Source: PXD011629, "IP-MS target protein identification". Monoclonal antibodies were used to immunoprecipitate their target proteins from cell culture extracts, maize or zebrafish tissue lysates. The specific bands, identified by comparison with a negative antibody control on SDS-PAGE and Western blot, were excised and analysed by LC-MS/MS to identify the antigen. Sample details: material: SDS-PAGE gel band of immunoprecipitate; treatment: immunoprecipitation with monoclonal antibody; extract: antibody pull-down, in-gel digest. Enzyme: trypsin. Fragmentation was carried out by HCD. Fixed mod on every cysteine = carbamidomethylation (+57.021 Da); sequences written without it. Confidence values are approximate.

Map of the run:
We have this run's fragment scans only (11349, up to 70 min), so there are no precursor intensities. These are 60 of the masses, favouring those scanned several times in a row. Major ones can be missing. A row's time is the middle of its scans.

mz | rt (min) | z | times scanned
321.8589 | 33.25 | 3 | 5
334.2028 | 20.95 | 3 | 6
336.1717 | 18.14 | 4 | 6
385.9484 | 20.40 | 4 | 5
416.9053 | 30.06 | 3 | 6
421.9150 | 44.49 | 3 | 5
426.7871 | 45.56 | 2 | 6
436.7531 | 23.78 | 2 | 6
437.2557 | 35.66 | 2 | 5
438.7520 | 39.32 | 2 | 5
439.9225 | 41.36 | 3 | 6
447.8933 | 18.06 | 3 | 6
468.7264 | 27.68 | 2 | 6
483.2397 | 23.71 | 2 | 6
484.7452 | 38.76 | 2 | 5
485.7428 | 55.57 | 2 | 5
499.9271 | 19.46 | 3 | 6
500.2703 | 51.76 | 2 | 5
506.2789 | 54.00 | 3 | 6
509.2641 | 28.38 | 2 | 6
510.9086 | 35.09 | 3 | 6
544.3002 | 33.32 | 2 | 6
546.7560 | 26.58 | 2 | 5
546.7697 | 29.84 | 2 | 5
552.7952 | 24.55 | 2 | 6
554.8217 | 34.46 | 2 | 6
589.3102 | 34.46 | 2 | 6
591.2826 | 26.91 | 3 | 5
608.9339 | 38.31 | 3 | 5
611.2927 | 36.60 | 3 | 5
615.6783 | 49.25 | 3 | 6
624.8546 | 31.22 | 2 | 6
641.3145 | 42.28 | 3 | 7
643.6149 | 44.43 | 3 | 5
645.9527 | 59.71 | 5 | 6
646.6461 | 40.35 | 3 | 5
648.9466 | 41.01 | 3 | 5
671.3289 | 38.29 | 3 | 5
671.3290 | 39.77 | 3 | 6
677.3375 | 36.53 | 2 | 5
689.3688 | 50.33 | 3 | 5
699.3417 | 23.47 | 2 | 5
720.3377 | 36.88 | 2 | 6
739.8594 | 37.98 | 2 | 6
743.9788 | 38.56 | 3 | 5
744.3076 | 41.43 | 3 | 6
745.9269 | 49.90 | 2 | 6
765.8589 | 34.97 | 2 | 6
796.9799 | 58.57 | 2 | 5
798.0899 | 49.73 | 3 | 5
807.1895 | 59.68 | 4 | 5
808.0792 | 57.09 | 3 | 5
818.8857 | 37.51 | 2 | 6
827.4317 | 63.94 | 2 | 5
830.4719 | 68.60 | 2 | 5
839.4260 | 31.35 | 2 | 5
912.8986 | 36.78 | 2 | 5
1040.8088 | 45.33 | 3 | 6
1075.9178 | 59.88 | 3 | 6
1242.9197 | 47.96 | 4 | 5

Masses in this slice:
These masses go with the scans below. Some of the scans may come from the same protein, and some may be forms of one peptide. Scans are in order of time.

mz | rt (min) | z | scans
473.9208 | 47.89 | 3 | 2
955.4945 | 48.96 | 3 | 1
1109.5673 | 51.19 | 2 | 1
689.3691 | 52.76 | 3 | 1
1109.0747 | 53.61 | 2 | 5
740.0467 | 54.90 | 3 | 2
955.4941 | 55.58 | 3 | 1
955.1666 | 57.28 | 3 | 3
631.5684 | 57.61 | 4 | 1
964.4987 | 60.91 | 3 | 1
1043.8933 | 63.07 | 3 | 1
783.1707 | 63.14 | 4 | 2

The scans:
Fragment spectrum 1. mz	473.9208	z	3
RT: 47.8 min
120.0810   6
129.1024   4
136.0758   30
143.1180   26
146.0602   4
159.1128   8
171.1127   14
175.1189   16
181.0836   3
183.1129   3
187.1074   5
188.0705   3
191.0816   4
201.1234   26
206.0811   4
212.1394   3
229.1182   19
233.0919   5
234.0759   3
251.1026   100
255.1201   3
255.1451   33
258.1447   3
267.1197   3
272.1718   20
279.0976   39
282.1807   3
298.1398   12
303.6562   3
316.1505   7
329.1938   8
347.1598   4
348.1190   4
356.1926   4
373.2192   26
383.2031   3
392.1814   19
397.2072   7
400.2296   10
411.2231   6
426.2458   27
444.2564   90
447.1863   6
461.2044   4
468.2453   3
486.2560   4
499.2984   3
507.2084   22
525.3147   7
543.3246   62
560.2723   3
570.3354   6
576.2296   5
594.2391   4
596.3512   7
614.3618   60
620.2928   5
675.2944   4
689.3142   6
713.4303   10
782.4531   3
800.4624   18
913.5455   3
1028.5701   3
Peak assignments: 251.10 -> a(2) | 444.26 -> y(4) | 543.32 -> y(5) | 614.36 -> y(6) | 279.10 -> b(2) | 255.15 -> y(2)-NH3 | 136.08 -> imm. Y | 426.25 -> y(4)-H2O | 373.22 -> y(3) | 143.12 -> int. VA-CO | 201.12 -> int. IS | 507.21 -> b(4) | 272.17 -> y(2) | 229.12 -> int. ID | 392.18 -> b(3) | 800.46 -> y(8) | 175.12 -> y(1) | 171.11 -> int. VA | 298.14 -> int. DIS-H2O | 713.43 -> y(7) | 159.11 -> int. SV-CO | 596.35 -> y(6)-H2O | 316.15 -> int. DIS | 525.31 -> y(5)-H2O | 689.31 -> b(6)-H2O | 620.29 -> b(5) | 187.11 -> int. SV | 356.19 -> y(3)-NH3 | 183.11 -> int. IS-H2O | 913.55 -> y(9) | 258.14 -> int. SVA | 468.25 -> precursor-NH3^3+ | 1028.57 -> y(10) | 782.45 -> y(8)-H2O
Match: DYIDISVAVATPR, 0.99

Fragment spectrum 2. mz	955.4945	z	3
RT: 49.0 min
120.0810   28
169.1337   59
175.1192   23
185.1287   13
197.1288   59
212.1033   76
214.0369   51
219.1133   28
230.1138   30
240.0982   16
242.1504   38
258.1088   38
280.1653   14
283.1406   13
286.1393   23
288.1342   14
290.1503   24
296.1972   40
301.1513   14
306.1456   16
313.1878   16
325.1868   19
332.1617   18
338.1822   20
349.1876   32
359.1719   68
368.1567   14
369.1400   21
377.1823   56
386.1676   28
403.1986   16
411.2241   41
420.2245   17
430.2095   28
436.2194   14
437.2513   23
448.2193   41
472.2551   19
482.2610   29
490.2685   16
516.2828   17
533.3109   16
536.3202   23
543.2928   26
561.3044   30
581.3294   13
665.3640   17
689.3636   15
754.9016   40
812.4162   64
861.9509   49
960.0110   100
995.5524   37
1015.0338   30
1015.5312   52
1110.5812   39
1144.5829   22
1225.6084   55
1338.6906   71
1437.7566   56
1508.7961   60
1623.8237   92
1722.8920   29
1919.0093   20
Peak assignments: 960.01 -> y(17)^2+ | 1623.82 -> y(14) | 212.10 -> b(3)-H2O | 1338.69 -> y(11) | 359.17 -> b(4)-H2O | 812.42 -> y(14)^2+ | 1508.80 -> y(13) | 197.13 -> int. PV | 169.13 -> int. PV-CO | 377.18 -> b(4) | 1437.76 -> y(12) | 1225.61 -> y(10) | 1015.53 -> y(18)-NH3^2+ | 861.95 -> y(15)^2+ | 411.22 -> int. PVVN(+0.98) | 448.22 -> b(5) | 754.90 -> y(13)^2+ | 296.20 -> int. PVV | 1110.58 -> y(9) | 258.11 -> int. QE | 242.15 -> int. LQ | 995.55 -> y(8) | 349.19 -> a(4) | 561.30 -> b(6) | 1015.03 -> y(18)-H2O^2+ | 230.11 -> b(3) | 1722.89 -> y(15) | 482.26 -> int. PVVN(+0.98)A | 219.11 -> int. AF | 386.17 -> int. QEQ | 120.08 -> imm. F | 430.21 -> b(5)-H2O | 543.29 -> b(6)-H2O | 290.15 -> int. AFA | 286.14 -> int. VN(+0.98)A | 175.12 -> y(1) | 437.25 -> y(3) | 536.32 -> y(4) | 1919.01 -> y(17) | 338.18 -> y(2) | 325.19 -> int. QPV | 665.36 -> y(5) | 420.22 -> y(3)-NH3 | 306.15 -> int. SAF | 313.19 -> int. ALQ | 533.31 -> a(6) | 240.10 -> int. QE-H2O | 689.36 -> b(7) | 368.16 -> int. QEQ-H2O | 288.13 -> int. SAF-H2O | 185.13 -> int. AL | 581.33 -> int. PVVN(+0.98)AV
Match: ASAFALQEQPVVN(+0.98)AVIDDTTKEVVYR, 0.99

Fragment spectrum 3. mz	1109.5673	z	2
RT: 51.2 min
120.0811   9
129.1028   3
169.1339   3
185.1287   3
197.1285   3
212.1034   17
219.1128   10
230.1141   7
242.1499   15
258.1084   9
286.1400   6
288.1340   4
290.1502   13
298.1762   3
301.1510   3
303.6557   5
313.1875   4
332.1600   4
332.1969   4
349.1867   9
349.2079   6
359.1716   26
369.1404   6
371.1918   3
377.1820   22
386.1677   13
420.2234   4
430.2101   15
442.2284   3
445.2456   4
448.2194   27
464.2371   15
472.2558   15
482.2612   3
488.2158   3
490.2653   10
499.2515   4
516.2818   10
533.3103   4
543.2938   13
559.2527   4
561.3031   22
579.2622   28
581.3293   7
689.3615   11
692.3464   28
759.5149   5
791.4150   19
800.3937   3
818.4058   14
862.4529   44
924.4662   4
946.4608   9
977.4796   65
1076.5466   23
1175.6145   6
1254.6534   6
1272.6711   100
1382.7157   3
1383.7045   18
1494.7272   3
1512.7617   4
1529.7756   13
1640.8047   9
Compared with scan 2, the neutral mass is about 646.34 Da lighter. The peaks in common include scan 2's b(3), b(4), b(5), b(6) and b(7). Shifted by that mass: that scan's y(8) to 349.21 (y(3) here), y(9) to 464.24 (y(4) here), y(10) to 579.26 (y(5) here), y(11) to 692.35 (y(6) here), y(12) to 791.42 (y(7) here).
Peak assignments: 1272.67 -> y(12) | 977.48 -> y(9) | 862.45 -> y(8) | 692.35 -> y(6) | 579.26 -> y(5) | 448.22 -> b(5) | 359.17 -> b(4)-H2O | 1076.55 -> y(10) | 377.18 -> b(4) | 561.30 -> b(6) | 791.42 -> y(7) | 1383.70 -> y(13)-NH3 | 212.10 -> b(3)-H2O | 242.15 -> int. LQ | 430.21 -> b(5)-H2O | 464.24 -> y(4) | 818.41 -> b(8) | 1529.78 -> y(14) | 543.29 -> b(6)-H2O | 290.15 -> int. AFA | 386.17 -> int. QEQ | 689.36 -> b(7) | 219.11 -> int. AF | 349.19 -> a(4) | 1640.80 -> y(15)-NH3 | 120.08 -> imm. F | 258.11 -> int. QE | 946.46 -> b(9) | 230.11 -> b(3) | 581.33 -> int. PVVN(+0.98)AV | 1254.65 -> y(12)-H2O | 1175.61 -> y(11) | 286.14 -> int. VN(+0.98)A | 349.21 -> y(3) | 499.25 -> int. LQEQ | 533.31 -> a(6) | 420.22 -> a(5) | 313.19 -> int. ALQ | 332.20 -> int. FAL | 371.19 -> int. LQE | 482.26 -> int. PVVN(+0.98)A | 169.13 -> int. PV-CO | 129.10 -> y(1)-H2O | 800.39 -> b(8)-H2O | 1382.72 -> y(13)-H2O | 185.13 -> int. AL | 197.13 -> int. PV | 442.23 -> int. ALQE
Match: ASAFALQEQPVVN(+0.98)AVIDDTTK, 0.99

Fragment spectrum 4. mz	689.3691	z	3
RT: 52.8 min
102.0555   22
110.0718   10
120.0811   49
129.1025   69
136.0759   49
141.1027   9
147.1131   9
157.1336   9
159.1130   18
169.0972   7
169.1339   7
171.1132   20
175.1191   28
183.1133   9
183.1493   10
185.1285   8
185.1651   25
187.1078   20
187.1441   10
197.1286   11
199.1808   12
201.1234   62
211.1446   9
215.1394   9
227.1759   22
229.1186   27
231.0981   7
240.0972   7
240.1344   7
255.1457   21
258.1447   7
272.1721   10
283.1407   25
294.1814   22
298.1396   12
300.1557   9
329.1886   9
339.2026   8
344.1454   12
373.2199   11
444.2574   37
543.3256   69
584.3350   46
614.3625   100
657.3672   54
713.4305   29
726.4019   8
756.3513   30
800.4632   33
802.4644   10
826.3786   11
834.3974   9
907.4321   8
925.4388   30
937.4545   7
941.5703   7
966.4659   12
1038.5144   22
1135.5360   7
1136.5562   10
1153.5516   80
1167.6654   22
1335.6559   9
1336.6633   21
Relative to scan 1, the neutral mass is about 646.34 Da heavier. The peaks in common include that scan's y(1), y(2), y(3), y(4), y(5), y(6), y(7) and y(8). Moved by the same mass: scan 1's b(2) to 925.44 (b(7) here), b(4) to 1153.55 (b(9) here).
Peak assignments: 614.36 -> y(6) | 1153.55 -> b(9) | 543.33 -> y(5) | 201.12 -> a(2) | 136.08 -> imm. Y | 444.26 -> y(4) | 800.46 -> y(8) | 925.44 -> b(7) | 713.43 -> y(7) | 175.12 -> y(1) | 229.12 -> b(2) | 102.06 -> a(1) | 255.15 -> y(2)-NH3 | 171.11 -> int. VA | 187.11 -> int. SV | 159.11 -> int. SV-CO | 373.22 -> y(3) | 272.17 -> y(2) | 1335.66 -> b(11)-H2O | 907.43 -> b(7)-H2O | 169.10 -> int. SV-H2O | 258.14 -> int. SVA | 240.13 -> int. SVA-H2O | 1135.54 -> b(9)-H2O
Match: EVVYRDYIDISVAVATPR, 0.99

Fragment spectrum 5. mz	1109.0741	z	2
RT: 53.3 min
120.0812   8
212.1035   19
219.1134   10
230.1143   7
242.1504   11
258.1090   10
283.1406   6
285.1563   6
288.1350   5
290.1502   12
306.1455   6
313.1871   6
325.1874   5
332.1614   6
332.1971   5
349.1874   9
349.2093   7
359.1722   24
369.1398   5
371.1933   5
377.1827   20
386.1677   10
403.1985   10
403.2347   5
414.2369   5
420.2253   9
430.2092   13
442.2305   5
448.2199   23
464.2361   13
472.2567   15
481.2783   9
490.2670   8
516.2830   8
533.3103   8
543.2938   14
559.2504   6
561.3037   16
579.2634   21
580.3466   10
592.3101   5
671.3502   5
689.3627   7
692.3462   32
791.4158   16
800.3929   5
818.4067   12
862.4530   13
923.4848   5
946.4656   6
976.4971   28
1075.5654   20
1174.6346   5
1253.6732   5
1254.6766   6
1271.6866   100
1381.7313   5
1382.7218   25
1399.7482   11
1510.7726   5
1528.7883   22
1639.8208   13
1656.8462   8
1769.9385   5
Compared with scan 3, the neutral mass is about 0.99 Da lighter. The peaks in common include scan 3's b(8), b(9), y(3), y(4), y(5), y(6), y(7) and y(8). Shifted by that mass: that scan's y(9) to 976.50, y(10) to 1075.57, y(11) to 1174.63, y(12) to 1271.69, y(14) to 1528.79.
Peak assignments: 1271.69 -> y(12) | 692.35 -> y(6) | 976.50 -> y(9) | 1382.72 -> y(13)-NH3 | 359.17 -> b(4)-H2O | 448.22 -> b(5) | 1528.79 -> y(14) | 579.26 -> y(5) | 377.18 -> b(4) | 1075.57 -> y(10) | 212.10 -> b(3)-H2O | 561.30 -> b(6) | 791.42 -> y(7) | 543.29 -> b(6)-H2O | 862.45 -> y(8) | 430.21 -> b(5)-H2O | 464.24 -> y(4) | 1639.82 -> y(15)-NH3 | 290.15 -> int. AFA | 818.41 -> b(8) | 242.15 -> int. LQ | 1399.75 -> y(13) | 580.35 -> int. PVVNAV | 386.17 -> int. QEQ | 219.11 -> int. AF | 258.11 -> int. QE | 481.28 -> int. PVVNA | 349.19 -> a(4) | 420.23 -> a(5) | 120.08 -> imm. F | 1656.85 -> y(15) | 533.31 -> a(6) | 689.36 -> b(7) | 349.21 -> y(3) | 230.11 -> b(3) | 313.19 -> int. ALQ | 306.15 -> int. SAF | 285.16 -> int. VNA | 946.47 -> b(9) | 1254.68 -> y(12)-H2O iso1 | 1253.67 -> y(12)-H2O | 1381.73 -> y(13)-H2O | 1174.63 -> y(11) | 1769.94 -> y(16) | 1510.77 -> y(14)-H2O | 332.20 -> int. FAL | 800.39 -> b(8)-H2O | 442.23 -> int. ALQE | 325.19 -> int. QPV | 288.14 -> int. SAF-H2O | 671.35 -> b(7)-H2O | 403.23 -> int. AFAL | 371.19 -> int. LQE
Match: ASAFALQEQPVVNAVIDDTTK, 0.99

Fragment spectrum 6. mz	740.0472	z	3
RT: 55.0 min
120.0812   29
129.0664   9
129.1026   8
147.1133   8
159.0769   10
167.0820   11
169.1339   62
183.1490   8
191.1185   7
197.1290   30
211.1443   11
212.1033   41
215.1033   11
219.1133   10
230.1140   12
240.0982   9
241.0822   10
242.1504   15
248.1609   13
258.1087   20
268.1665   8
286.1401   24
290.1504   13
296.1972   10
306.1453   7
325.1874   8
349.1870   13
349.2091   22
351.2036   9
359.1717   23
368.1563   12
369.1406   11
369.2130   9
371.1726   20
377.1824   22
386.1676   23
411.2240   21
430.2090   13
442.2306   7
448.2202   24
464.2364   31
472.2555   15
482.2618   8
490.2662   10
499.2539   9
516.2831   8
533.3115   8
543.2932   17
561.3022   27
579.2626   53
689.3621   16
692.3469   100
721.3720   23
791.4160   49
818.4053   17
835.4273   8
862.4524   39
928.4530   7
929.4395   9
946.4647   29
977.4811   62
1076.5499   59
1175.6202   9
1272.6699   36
Same neutral mass as scan 3, at another charge, but 4 min later. Shared peaks include that scan's y(5), y(6), y(7), y(8), y(9), y(10), y(11) and y(12).
Peak assignments: 692.35 -> y(6) | 977.48 -> y(9) | 169.13 -> int. PV-CO | 1076.55 -> y(10) | 579.26 -> y(5) | 791.42 -> y(7) | 212.10 -> b(3)-H2O | 862.45 -> y(8) | 1272.67 -> y(12) | 464.24 -> y(4) | 197.13 -> int. PV | 120.08 -> imm. F | 946.46 -> b(9) | 561.30 -> b(6) | 286.14 -> int. VN(+0.98)A | 448.22 -> b(5) | 359.17 -> b(4)-H2O | 386.17 -> int. QEQ | 349.21 -> y(3) | 377.18 -> b(4) | 411.22 -> int. PVVN(+0.98) | 258.11 -> int. QE | 543.29 -> b(6)-H2O | 818.41 -> b(8) | 689.36 -> b(7) | 242.15 -> int. LQ | 430.21 -> b(5)-H2O | 349.19 -> a(4) | 290.15 -> int. AFA | 248.16 -> y(2) | 230.11 -> b(3) | 368.16 -> int. QEQ-H2O | 215.10 -> int. VN(+0.98) | 159.08 -> b(2) | 219.11 -> int. AF | 296.20 -> int. PVV | 1175.62 -> y(11) | 499.25 -> int. LQEQ | 240.10 -> int. QE-H2O | 929.44 -> b(9)-NH3 | 147.11 -> y(1) | 533.31 -> a(6) | 129.10 -> y(1)-H2O | 482.26 -> int. PVVN(+0.98)A | 325.19 -> int. QPV | 191.12 -> int. AF-CO | 442.23 -> int. ALQE | 928.45 -> b(9)-H2O | 306.15 -> int. SAF
Match: ASAFALQEQPVVN(+0.98)AVIDDTTK, 0.99

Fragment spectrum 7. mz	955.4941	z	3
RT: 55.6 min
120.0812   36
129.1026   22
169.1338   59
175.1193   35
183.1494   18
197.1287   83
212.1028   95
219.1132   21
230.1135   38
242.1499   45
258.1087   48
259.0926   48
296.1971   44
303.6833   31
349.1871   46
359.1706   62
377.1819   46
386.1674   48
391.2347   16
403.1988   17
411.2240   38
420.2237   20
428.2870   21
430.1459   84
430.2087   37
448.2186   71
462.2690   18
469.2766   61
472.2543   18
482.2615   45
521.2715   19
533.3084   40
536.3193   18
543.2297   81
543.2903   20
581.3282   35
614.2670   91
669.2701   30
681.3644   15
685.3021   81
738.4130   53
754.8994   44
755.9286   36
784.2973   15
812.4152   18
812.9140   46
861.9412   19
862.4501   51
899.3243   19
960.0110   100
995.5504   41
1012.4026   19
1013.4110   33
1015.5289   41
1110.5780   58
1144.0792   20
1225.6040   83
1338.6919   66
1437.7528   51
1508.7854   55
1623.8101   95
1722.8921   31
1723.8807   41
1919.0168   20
The same precursor as scan 2, but 7 min later. Recurring here: scan 2's y(13), y(13)^2+, y(14), y(14)^2+, y(15), y(15)^2+, y(17) and y(17)^2+.
Peak assignments: 960.01 -> y(17)^2+ | 212.10 -> b(3)-H2O | 1623.81 -> y(14) | 1225.60 -> y(10) | 197.13 -> int. PV | 448.22 -> b(5) | 1338.69 -> y(11) | 359.17 -> b(4)-H2O | 169.13 -> int. PV-CO | 1110.58 -> y(9) | 1508.79 -> y(13) | 1437.75 -> y(12) | 258.11 -> int. QE | 386.17 -> int. QEQ | 349.19 -> a(4) | 377.18 -> b(4) | 482.26 -> int. PVVN(+0.98)A | 242.15 -> int. LQ | 296.20 -> int. PVV | 754.90 -> y(13)^2+ | 1015.53 -> y(18)-NH3^2+ | 1723.88 -> y(15) iso1 | 995.55 -> y(8) | 411.22 -> int. PVVN(+0.98) | 230.11 -> b(3) | 430.21 -> b(5)-H2O | 120.08 -> imm. F | 581.33 -> int. PVVN(+0.98)AV | 175.12 -> y(1) | 1722.89 -> y(15) | 219.11 -> int. AF | 543.29 -> b(6)-H2O | 420.22 -> y(3)-NH3 | 1144.08 -> y(20)-NH3^2+ | 1919.02 -> y(17) | 861.94 -> y(15)^2+ | 536.32 -> y(4) | 812.42 -> y(14)^2+
Match: ASAFALQEQPVVN(+0.98)AVIDDTTKEVVYR, 0.99

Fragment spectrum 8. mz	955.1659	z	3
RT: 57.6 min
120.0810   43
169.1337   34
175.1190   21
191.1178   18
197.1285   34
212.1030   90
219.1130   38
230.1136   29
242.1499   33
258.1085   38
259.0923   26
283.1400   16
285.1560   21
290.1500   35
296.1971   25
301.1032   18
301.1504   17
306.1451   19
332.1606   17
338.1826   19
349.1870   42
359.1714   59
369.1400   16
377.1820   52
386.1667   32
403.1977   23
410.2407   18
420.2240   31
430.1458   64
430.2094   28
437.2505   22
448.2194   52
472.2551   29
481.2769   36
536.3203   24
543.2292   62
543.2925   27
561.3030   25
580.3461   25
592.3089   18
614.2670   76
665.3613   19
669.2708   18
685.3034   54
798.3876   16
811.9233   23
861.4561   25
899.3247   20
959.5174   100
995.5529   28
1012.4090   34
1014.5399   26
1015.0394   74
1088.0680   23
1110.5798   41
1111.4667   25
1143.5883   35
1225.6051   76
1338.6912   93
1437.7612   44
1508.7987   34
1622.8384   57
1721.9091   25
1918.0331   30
Against scan 7, the neutral mass is about 0.98 Da lighter. Recurring here: that scan's y(1), y(4), y(8), y(9), y(10), y(11), y(12) and y(13). Shifted by that mass, divided by the ion's charge: scan 7's y(14) to 1622.84, y(14)^2+ to 811.92, y(15) to 1721.91, y(15)^2+ to 861.46, y(17) to 1918.03.
Peak assignments: 959.52 -> y(17)^2+ | 1338.69 -> y(11) | 212.10 -> b(3)-H2O | 1225.61 -> y(10) | 1015.04 -> y(18)-NH3^2+ | 359.17 -> b(4)-H2O | 1622.84 -> y(14) | 377.18 -> b(4) | 448.22 -> b(5) | 1437.76 -> y(12) | 120.08 -> imm. F | 349.19 -> a(4) | 1110.58 -> y(9) | 219.11 -> int. AF | 258.11 -> int. QE | 481.28 -> int. PVVNA | 1143.59 -> y(20)-NH3^2+ | 290.15 -> int. AFA | 197.13 -> int. PV | 1508.80 -> y(13) | 169.13 -> int. PV-CO | 242.15 -> int. LQ | 386.17 -> int. QEQ | 420.22 -> y(3)-NH3 | 1918.03 -> y(17) | 230.11 -> b(3) | 995.55 -> y(8) | 430.21 -> b(5)-H2O | 543.29 -> b(6)-H2O | 1014.54 -> y(18)-H2O^2+ | 1721.91 -> y(15) | 296.20 -> int. PVV | 561.30 -> b(6) | 861.46 -> y(15)^2+ | 580.35 -> int. PVVNAV | 536.32 -> y(4) | 811.92 -> y(14)^2+ | 1088.07 -> y(19)^2+ | 437.25 -> y(3) | 285.16 -> int. VNA | 175.12 -> y(1) | 665.36 -> y(5) | 338.18 -> y(2) | 306.15 -> int. SAF | 191.12 -> int. AF-CO | 410.24 -> int. PVVN
Match: ASAFALQEQPVVNAVIDDTTKEVVYR, 0.99

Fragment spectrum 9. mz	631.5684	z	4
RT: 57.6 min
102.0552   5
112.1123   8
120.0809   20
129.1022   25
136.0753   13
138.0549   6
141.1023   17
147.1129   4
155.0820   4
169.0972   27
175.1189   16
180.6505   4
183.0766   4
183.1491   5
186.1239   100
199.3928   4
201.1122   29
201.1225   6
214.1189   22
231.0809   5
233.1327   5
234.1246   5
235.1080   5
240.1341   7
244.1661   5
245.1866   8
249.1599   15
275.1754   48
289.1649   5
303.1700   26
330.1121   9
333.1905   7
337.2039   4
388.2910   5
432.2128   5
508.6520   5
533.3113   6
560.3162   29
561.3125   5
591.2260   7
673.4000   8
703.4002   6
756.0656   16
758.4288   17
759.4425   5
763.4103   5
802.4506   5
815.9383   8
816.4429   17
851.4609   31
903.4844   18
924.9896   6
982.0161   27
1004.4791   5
Peak assignments: 186.12 -> a(2) | 851.46 -> y(15)^2+ | 560.32 -> y(5) | 982.02 -> y(17)^2+ | 214.12 -> b(2) | 120.08 -> imm. F | 903.48 -> y(8) | 758.43 -> y(13)^2+ | 175.12 -> y(1) | 673.40 -> y(6) | 815.94 -> y(14)^2+ | 924.99 -> y(16)^2+ | 102.06 -> imm. E | 337.20 -> y(6)^2+
Match: NVEAM(+15.99)NFADIERTITELGEKAR, 0.99

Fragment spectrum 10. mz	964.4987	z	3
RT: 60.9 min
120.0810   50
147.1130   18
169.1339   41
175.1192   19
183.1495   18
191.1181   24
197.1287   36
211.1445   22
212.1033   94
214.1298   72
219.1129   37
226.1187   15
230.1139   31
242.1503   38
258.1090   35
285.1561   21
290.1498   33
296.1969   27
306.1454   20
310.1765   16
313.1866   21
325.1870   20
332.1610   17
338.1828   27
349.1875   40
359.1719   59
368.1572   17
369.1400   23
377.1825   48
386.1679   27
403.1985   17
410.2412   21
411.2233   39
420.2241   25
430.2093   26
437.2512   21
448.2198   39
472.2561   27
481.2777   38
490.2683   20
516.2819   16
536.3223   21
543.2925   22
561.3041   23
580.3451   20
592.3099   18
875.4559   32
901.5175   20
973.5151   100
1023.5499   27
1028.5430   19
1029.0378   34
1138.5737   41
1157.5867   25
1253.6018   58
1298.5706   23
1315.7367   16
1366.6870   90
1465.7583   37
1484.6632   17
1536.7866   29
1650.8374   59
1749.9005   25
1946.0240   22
Peak assignments: 973.52 -> y(17)^2+ | 212.10 -> b(3)-H2O | 1366.69 -> y(11) | 1650.84 -> y(14) | 359.17 -> b(4)-H2O | 1253.60 -> y(10) | 120.08 -> imm. F | 377.18 -> b(4) | 169.13 -> int. PV-CO | 1138.57 -> y(9) | 349.19 -> a(4) | 448.22 -> b(5) | 242.15 -> int. LQ | 481.28 -> int. PVVNA | 1465.76 -> y(12) | 219.11 -> int. AF | 197.13 -> int. PV | 258.11 -> int. QE | 1029.04 -> y(18)-NH3^2+ | 290.15 -> int. AFA | 875.46 -> y(15)^2+ | 230.11 -> b(3) | 1536.79 -> y(13) | 386.17 -> int. QEQ | 338.18 -> y(2) | 1023.55 -> y(8) | 296.20 -> int. PVV | 430.21 -> b(5)-H2O | 420.22 -> y(3)-NH3 | 1749.90 -> y(15) | 1157.59 -> y(20)-NH3^2+ | 191.12 -> int. AF-CO | 561.30 -> b(6) | 543.29 -> b(6)-H2O | 1946.02 -> y(17) | 285.16 -> int. VNA | 437.25 -> y(3) | 313.19 -> int. ALQ | 410.24 -> int. PVVN | 536.32 -> y(4) | 306.15 -> int. SAF | 580.35 -> int. PVVNAV | 325.19 -> int. QPV | 175.12 -> y(1) | 1028.54 -> y(18)-H2O^2+ | 368.16 -> int. QEQ-H2O | 226.12 -> int. QP
Match: ASAFALQEQPVVNAVIDDTT(+27.99)KEVVYR, 0.45 or ASAFALQEQPVVNAVIDDT(+27.99)TKEVVYR, 0.45

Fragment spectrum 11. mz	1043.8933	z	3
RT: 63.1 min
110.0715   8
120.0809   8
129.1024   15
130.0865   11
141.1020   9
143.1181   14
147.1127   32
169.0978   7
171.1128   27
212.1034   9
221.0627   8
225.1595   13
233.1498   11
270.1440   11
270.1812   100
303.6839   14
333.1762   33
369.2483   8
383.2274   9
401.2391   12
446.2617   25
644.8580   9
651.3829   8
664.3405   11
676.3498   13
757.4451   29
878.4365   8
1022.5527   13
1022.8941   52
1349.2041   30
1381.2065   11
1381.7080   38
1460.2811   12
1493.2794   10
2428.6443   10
Peak assignments: 270.18 -> b(3) | 333.18 -> y(3) | 147.11 -> y(1) | 1349.20 -> y(24)-CH4SO^2+ | 171.11 -> b(2) | 446.26 -> y(4) | 129.10 -> y(1)-H2O | 143.12 -> a(2) | 1022.55 -> precursor-CH4SO^3+ | 676.35 -> y(6) | 1381.21 -> y(24)^2+ | 130.09 -> y(1)-NH3 | 644.86 -> y(11)^2+ | 120.08 -> imm. F | 369.25 -> b(4)
Match: GLVVPVIRNVEAM(+15.99)NFADIERTITELGEK, 0.90

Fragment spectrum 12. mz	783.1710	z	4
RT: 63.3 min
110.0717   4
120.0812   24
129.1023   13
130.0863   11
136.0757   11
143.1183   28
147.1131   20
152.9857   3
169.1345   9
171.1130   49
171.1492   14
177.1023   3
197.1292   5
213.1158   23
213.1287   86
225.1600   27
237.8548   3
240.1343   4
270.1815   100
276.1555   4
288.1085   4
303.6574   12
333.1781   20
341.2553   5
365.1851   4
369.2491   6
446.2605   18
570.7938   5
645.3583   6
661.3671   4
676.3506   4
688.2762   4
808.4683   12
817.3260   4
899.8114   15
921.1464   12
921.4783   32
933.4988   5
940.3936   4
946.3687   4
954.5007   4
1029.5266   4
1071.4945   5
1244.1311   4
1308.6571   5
The same neutral mass as scan 11, in a different charge state and at about the same time. The peaks in common include that scan's b(2), b(3), b(4), y(1), y(3), y(4) and y(6).
Peak assignments: 270.18 -> b(3) | 171.11 -> b(2) | 921.48 -> b(17)^2+ | 143.12 -> a(2) | 120.08 -> imm. F | 333.18 -> y(3) | 147.11 -> y(1) | 446.26 -> y(4) | 129.10 -> y(1)-H2O | 921.15 -> y(24)^3+ | 130.09 -> y(1)-NH3 | 169.13 -> int. VP-CO | 369.25 -> b(4) | 341.26 -> a(4) | 197.13 -> int. VP | 276.16 -> y(2) | 676.35 -> y(6)
Match: GLVVPVIRNVEAM(+15.99)NFADIERTITELGEK, 0.90

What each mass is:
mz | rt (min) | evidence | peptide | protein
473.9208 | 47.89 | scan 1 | DYIDISVAVATPR | DLST
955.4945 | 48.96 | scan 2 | ASAFALQEQPVVN(+0.98)AVIDDTTKEVVYR | DLST
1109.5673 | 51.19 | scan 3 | ASAFALQEQPVVN(+0.98)AVIDDTTK | DLST
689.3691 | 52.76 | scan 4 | EVVYRDYIDISVAVATPR | DLST
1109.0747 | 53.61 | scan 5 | ASAFALQEQPVVNAVIDDTTK | DLST
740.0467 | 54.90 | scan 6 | ASAFALQEQPVVN(+0.98)AVIDDTTK | DLST
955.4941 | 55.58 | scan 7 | ASAFALQEQPVVN(+0.98)AVIDDTTKEVVYR | DLST
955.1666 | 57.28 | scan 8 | ASAFALQEQPVVNAVIDDTTKEVVYR | DLST
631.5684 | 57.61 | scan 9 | NVEAM(+15.99)NFADIERTITELGEKAR | DLST
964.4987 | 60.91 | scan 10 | ASAFALQEQPVVNAVIDDTT(+27.99)KEVVYR (site uncertain) | DLST
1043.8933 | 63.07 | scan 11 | GLVVPVIRNVEAM(+15.99)NFADIERTITELGEK | DLST
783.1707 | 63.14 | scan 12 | GLVVPVIRNVEAM(+15.99)NFADIERTITELGEK | DLST

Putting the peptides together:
- Scans 1, 2, 3, 4, 5, 6, 7, 8, 9, 10, 11 and 12: 6 peptides of Dihydrolipoyllysine-residue succinyltransferase component of 2-oxoglutarate dehydrogenase complex, mitochondrial (DLST, P36957, Homo sapiens). These scans cover residues 287-355 of its 453 residues.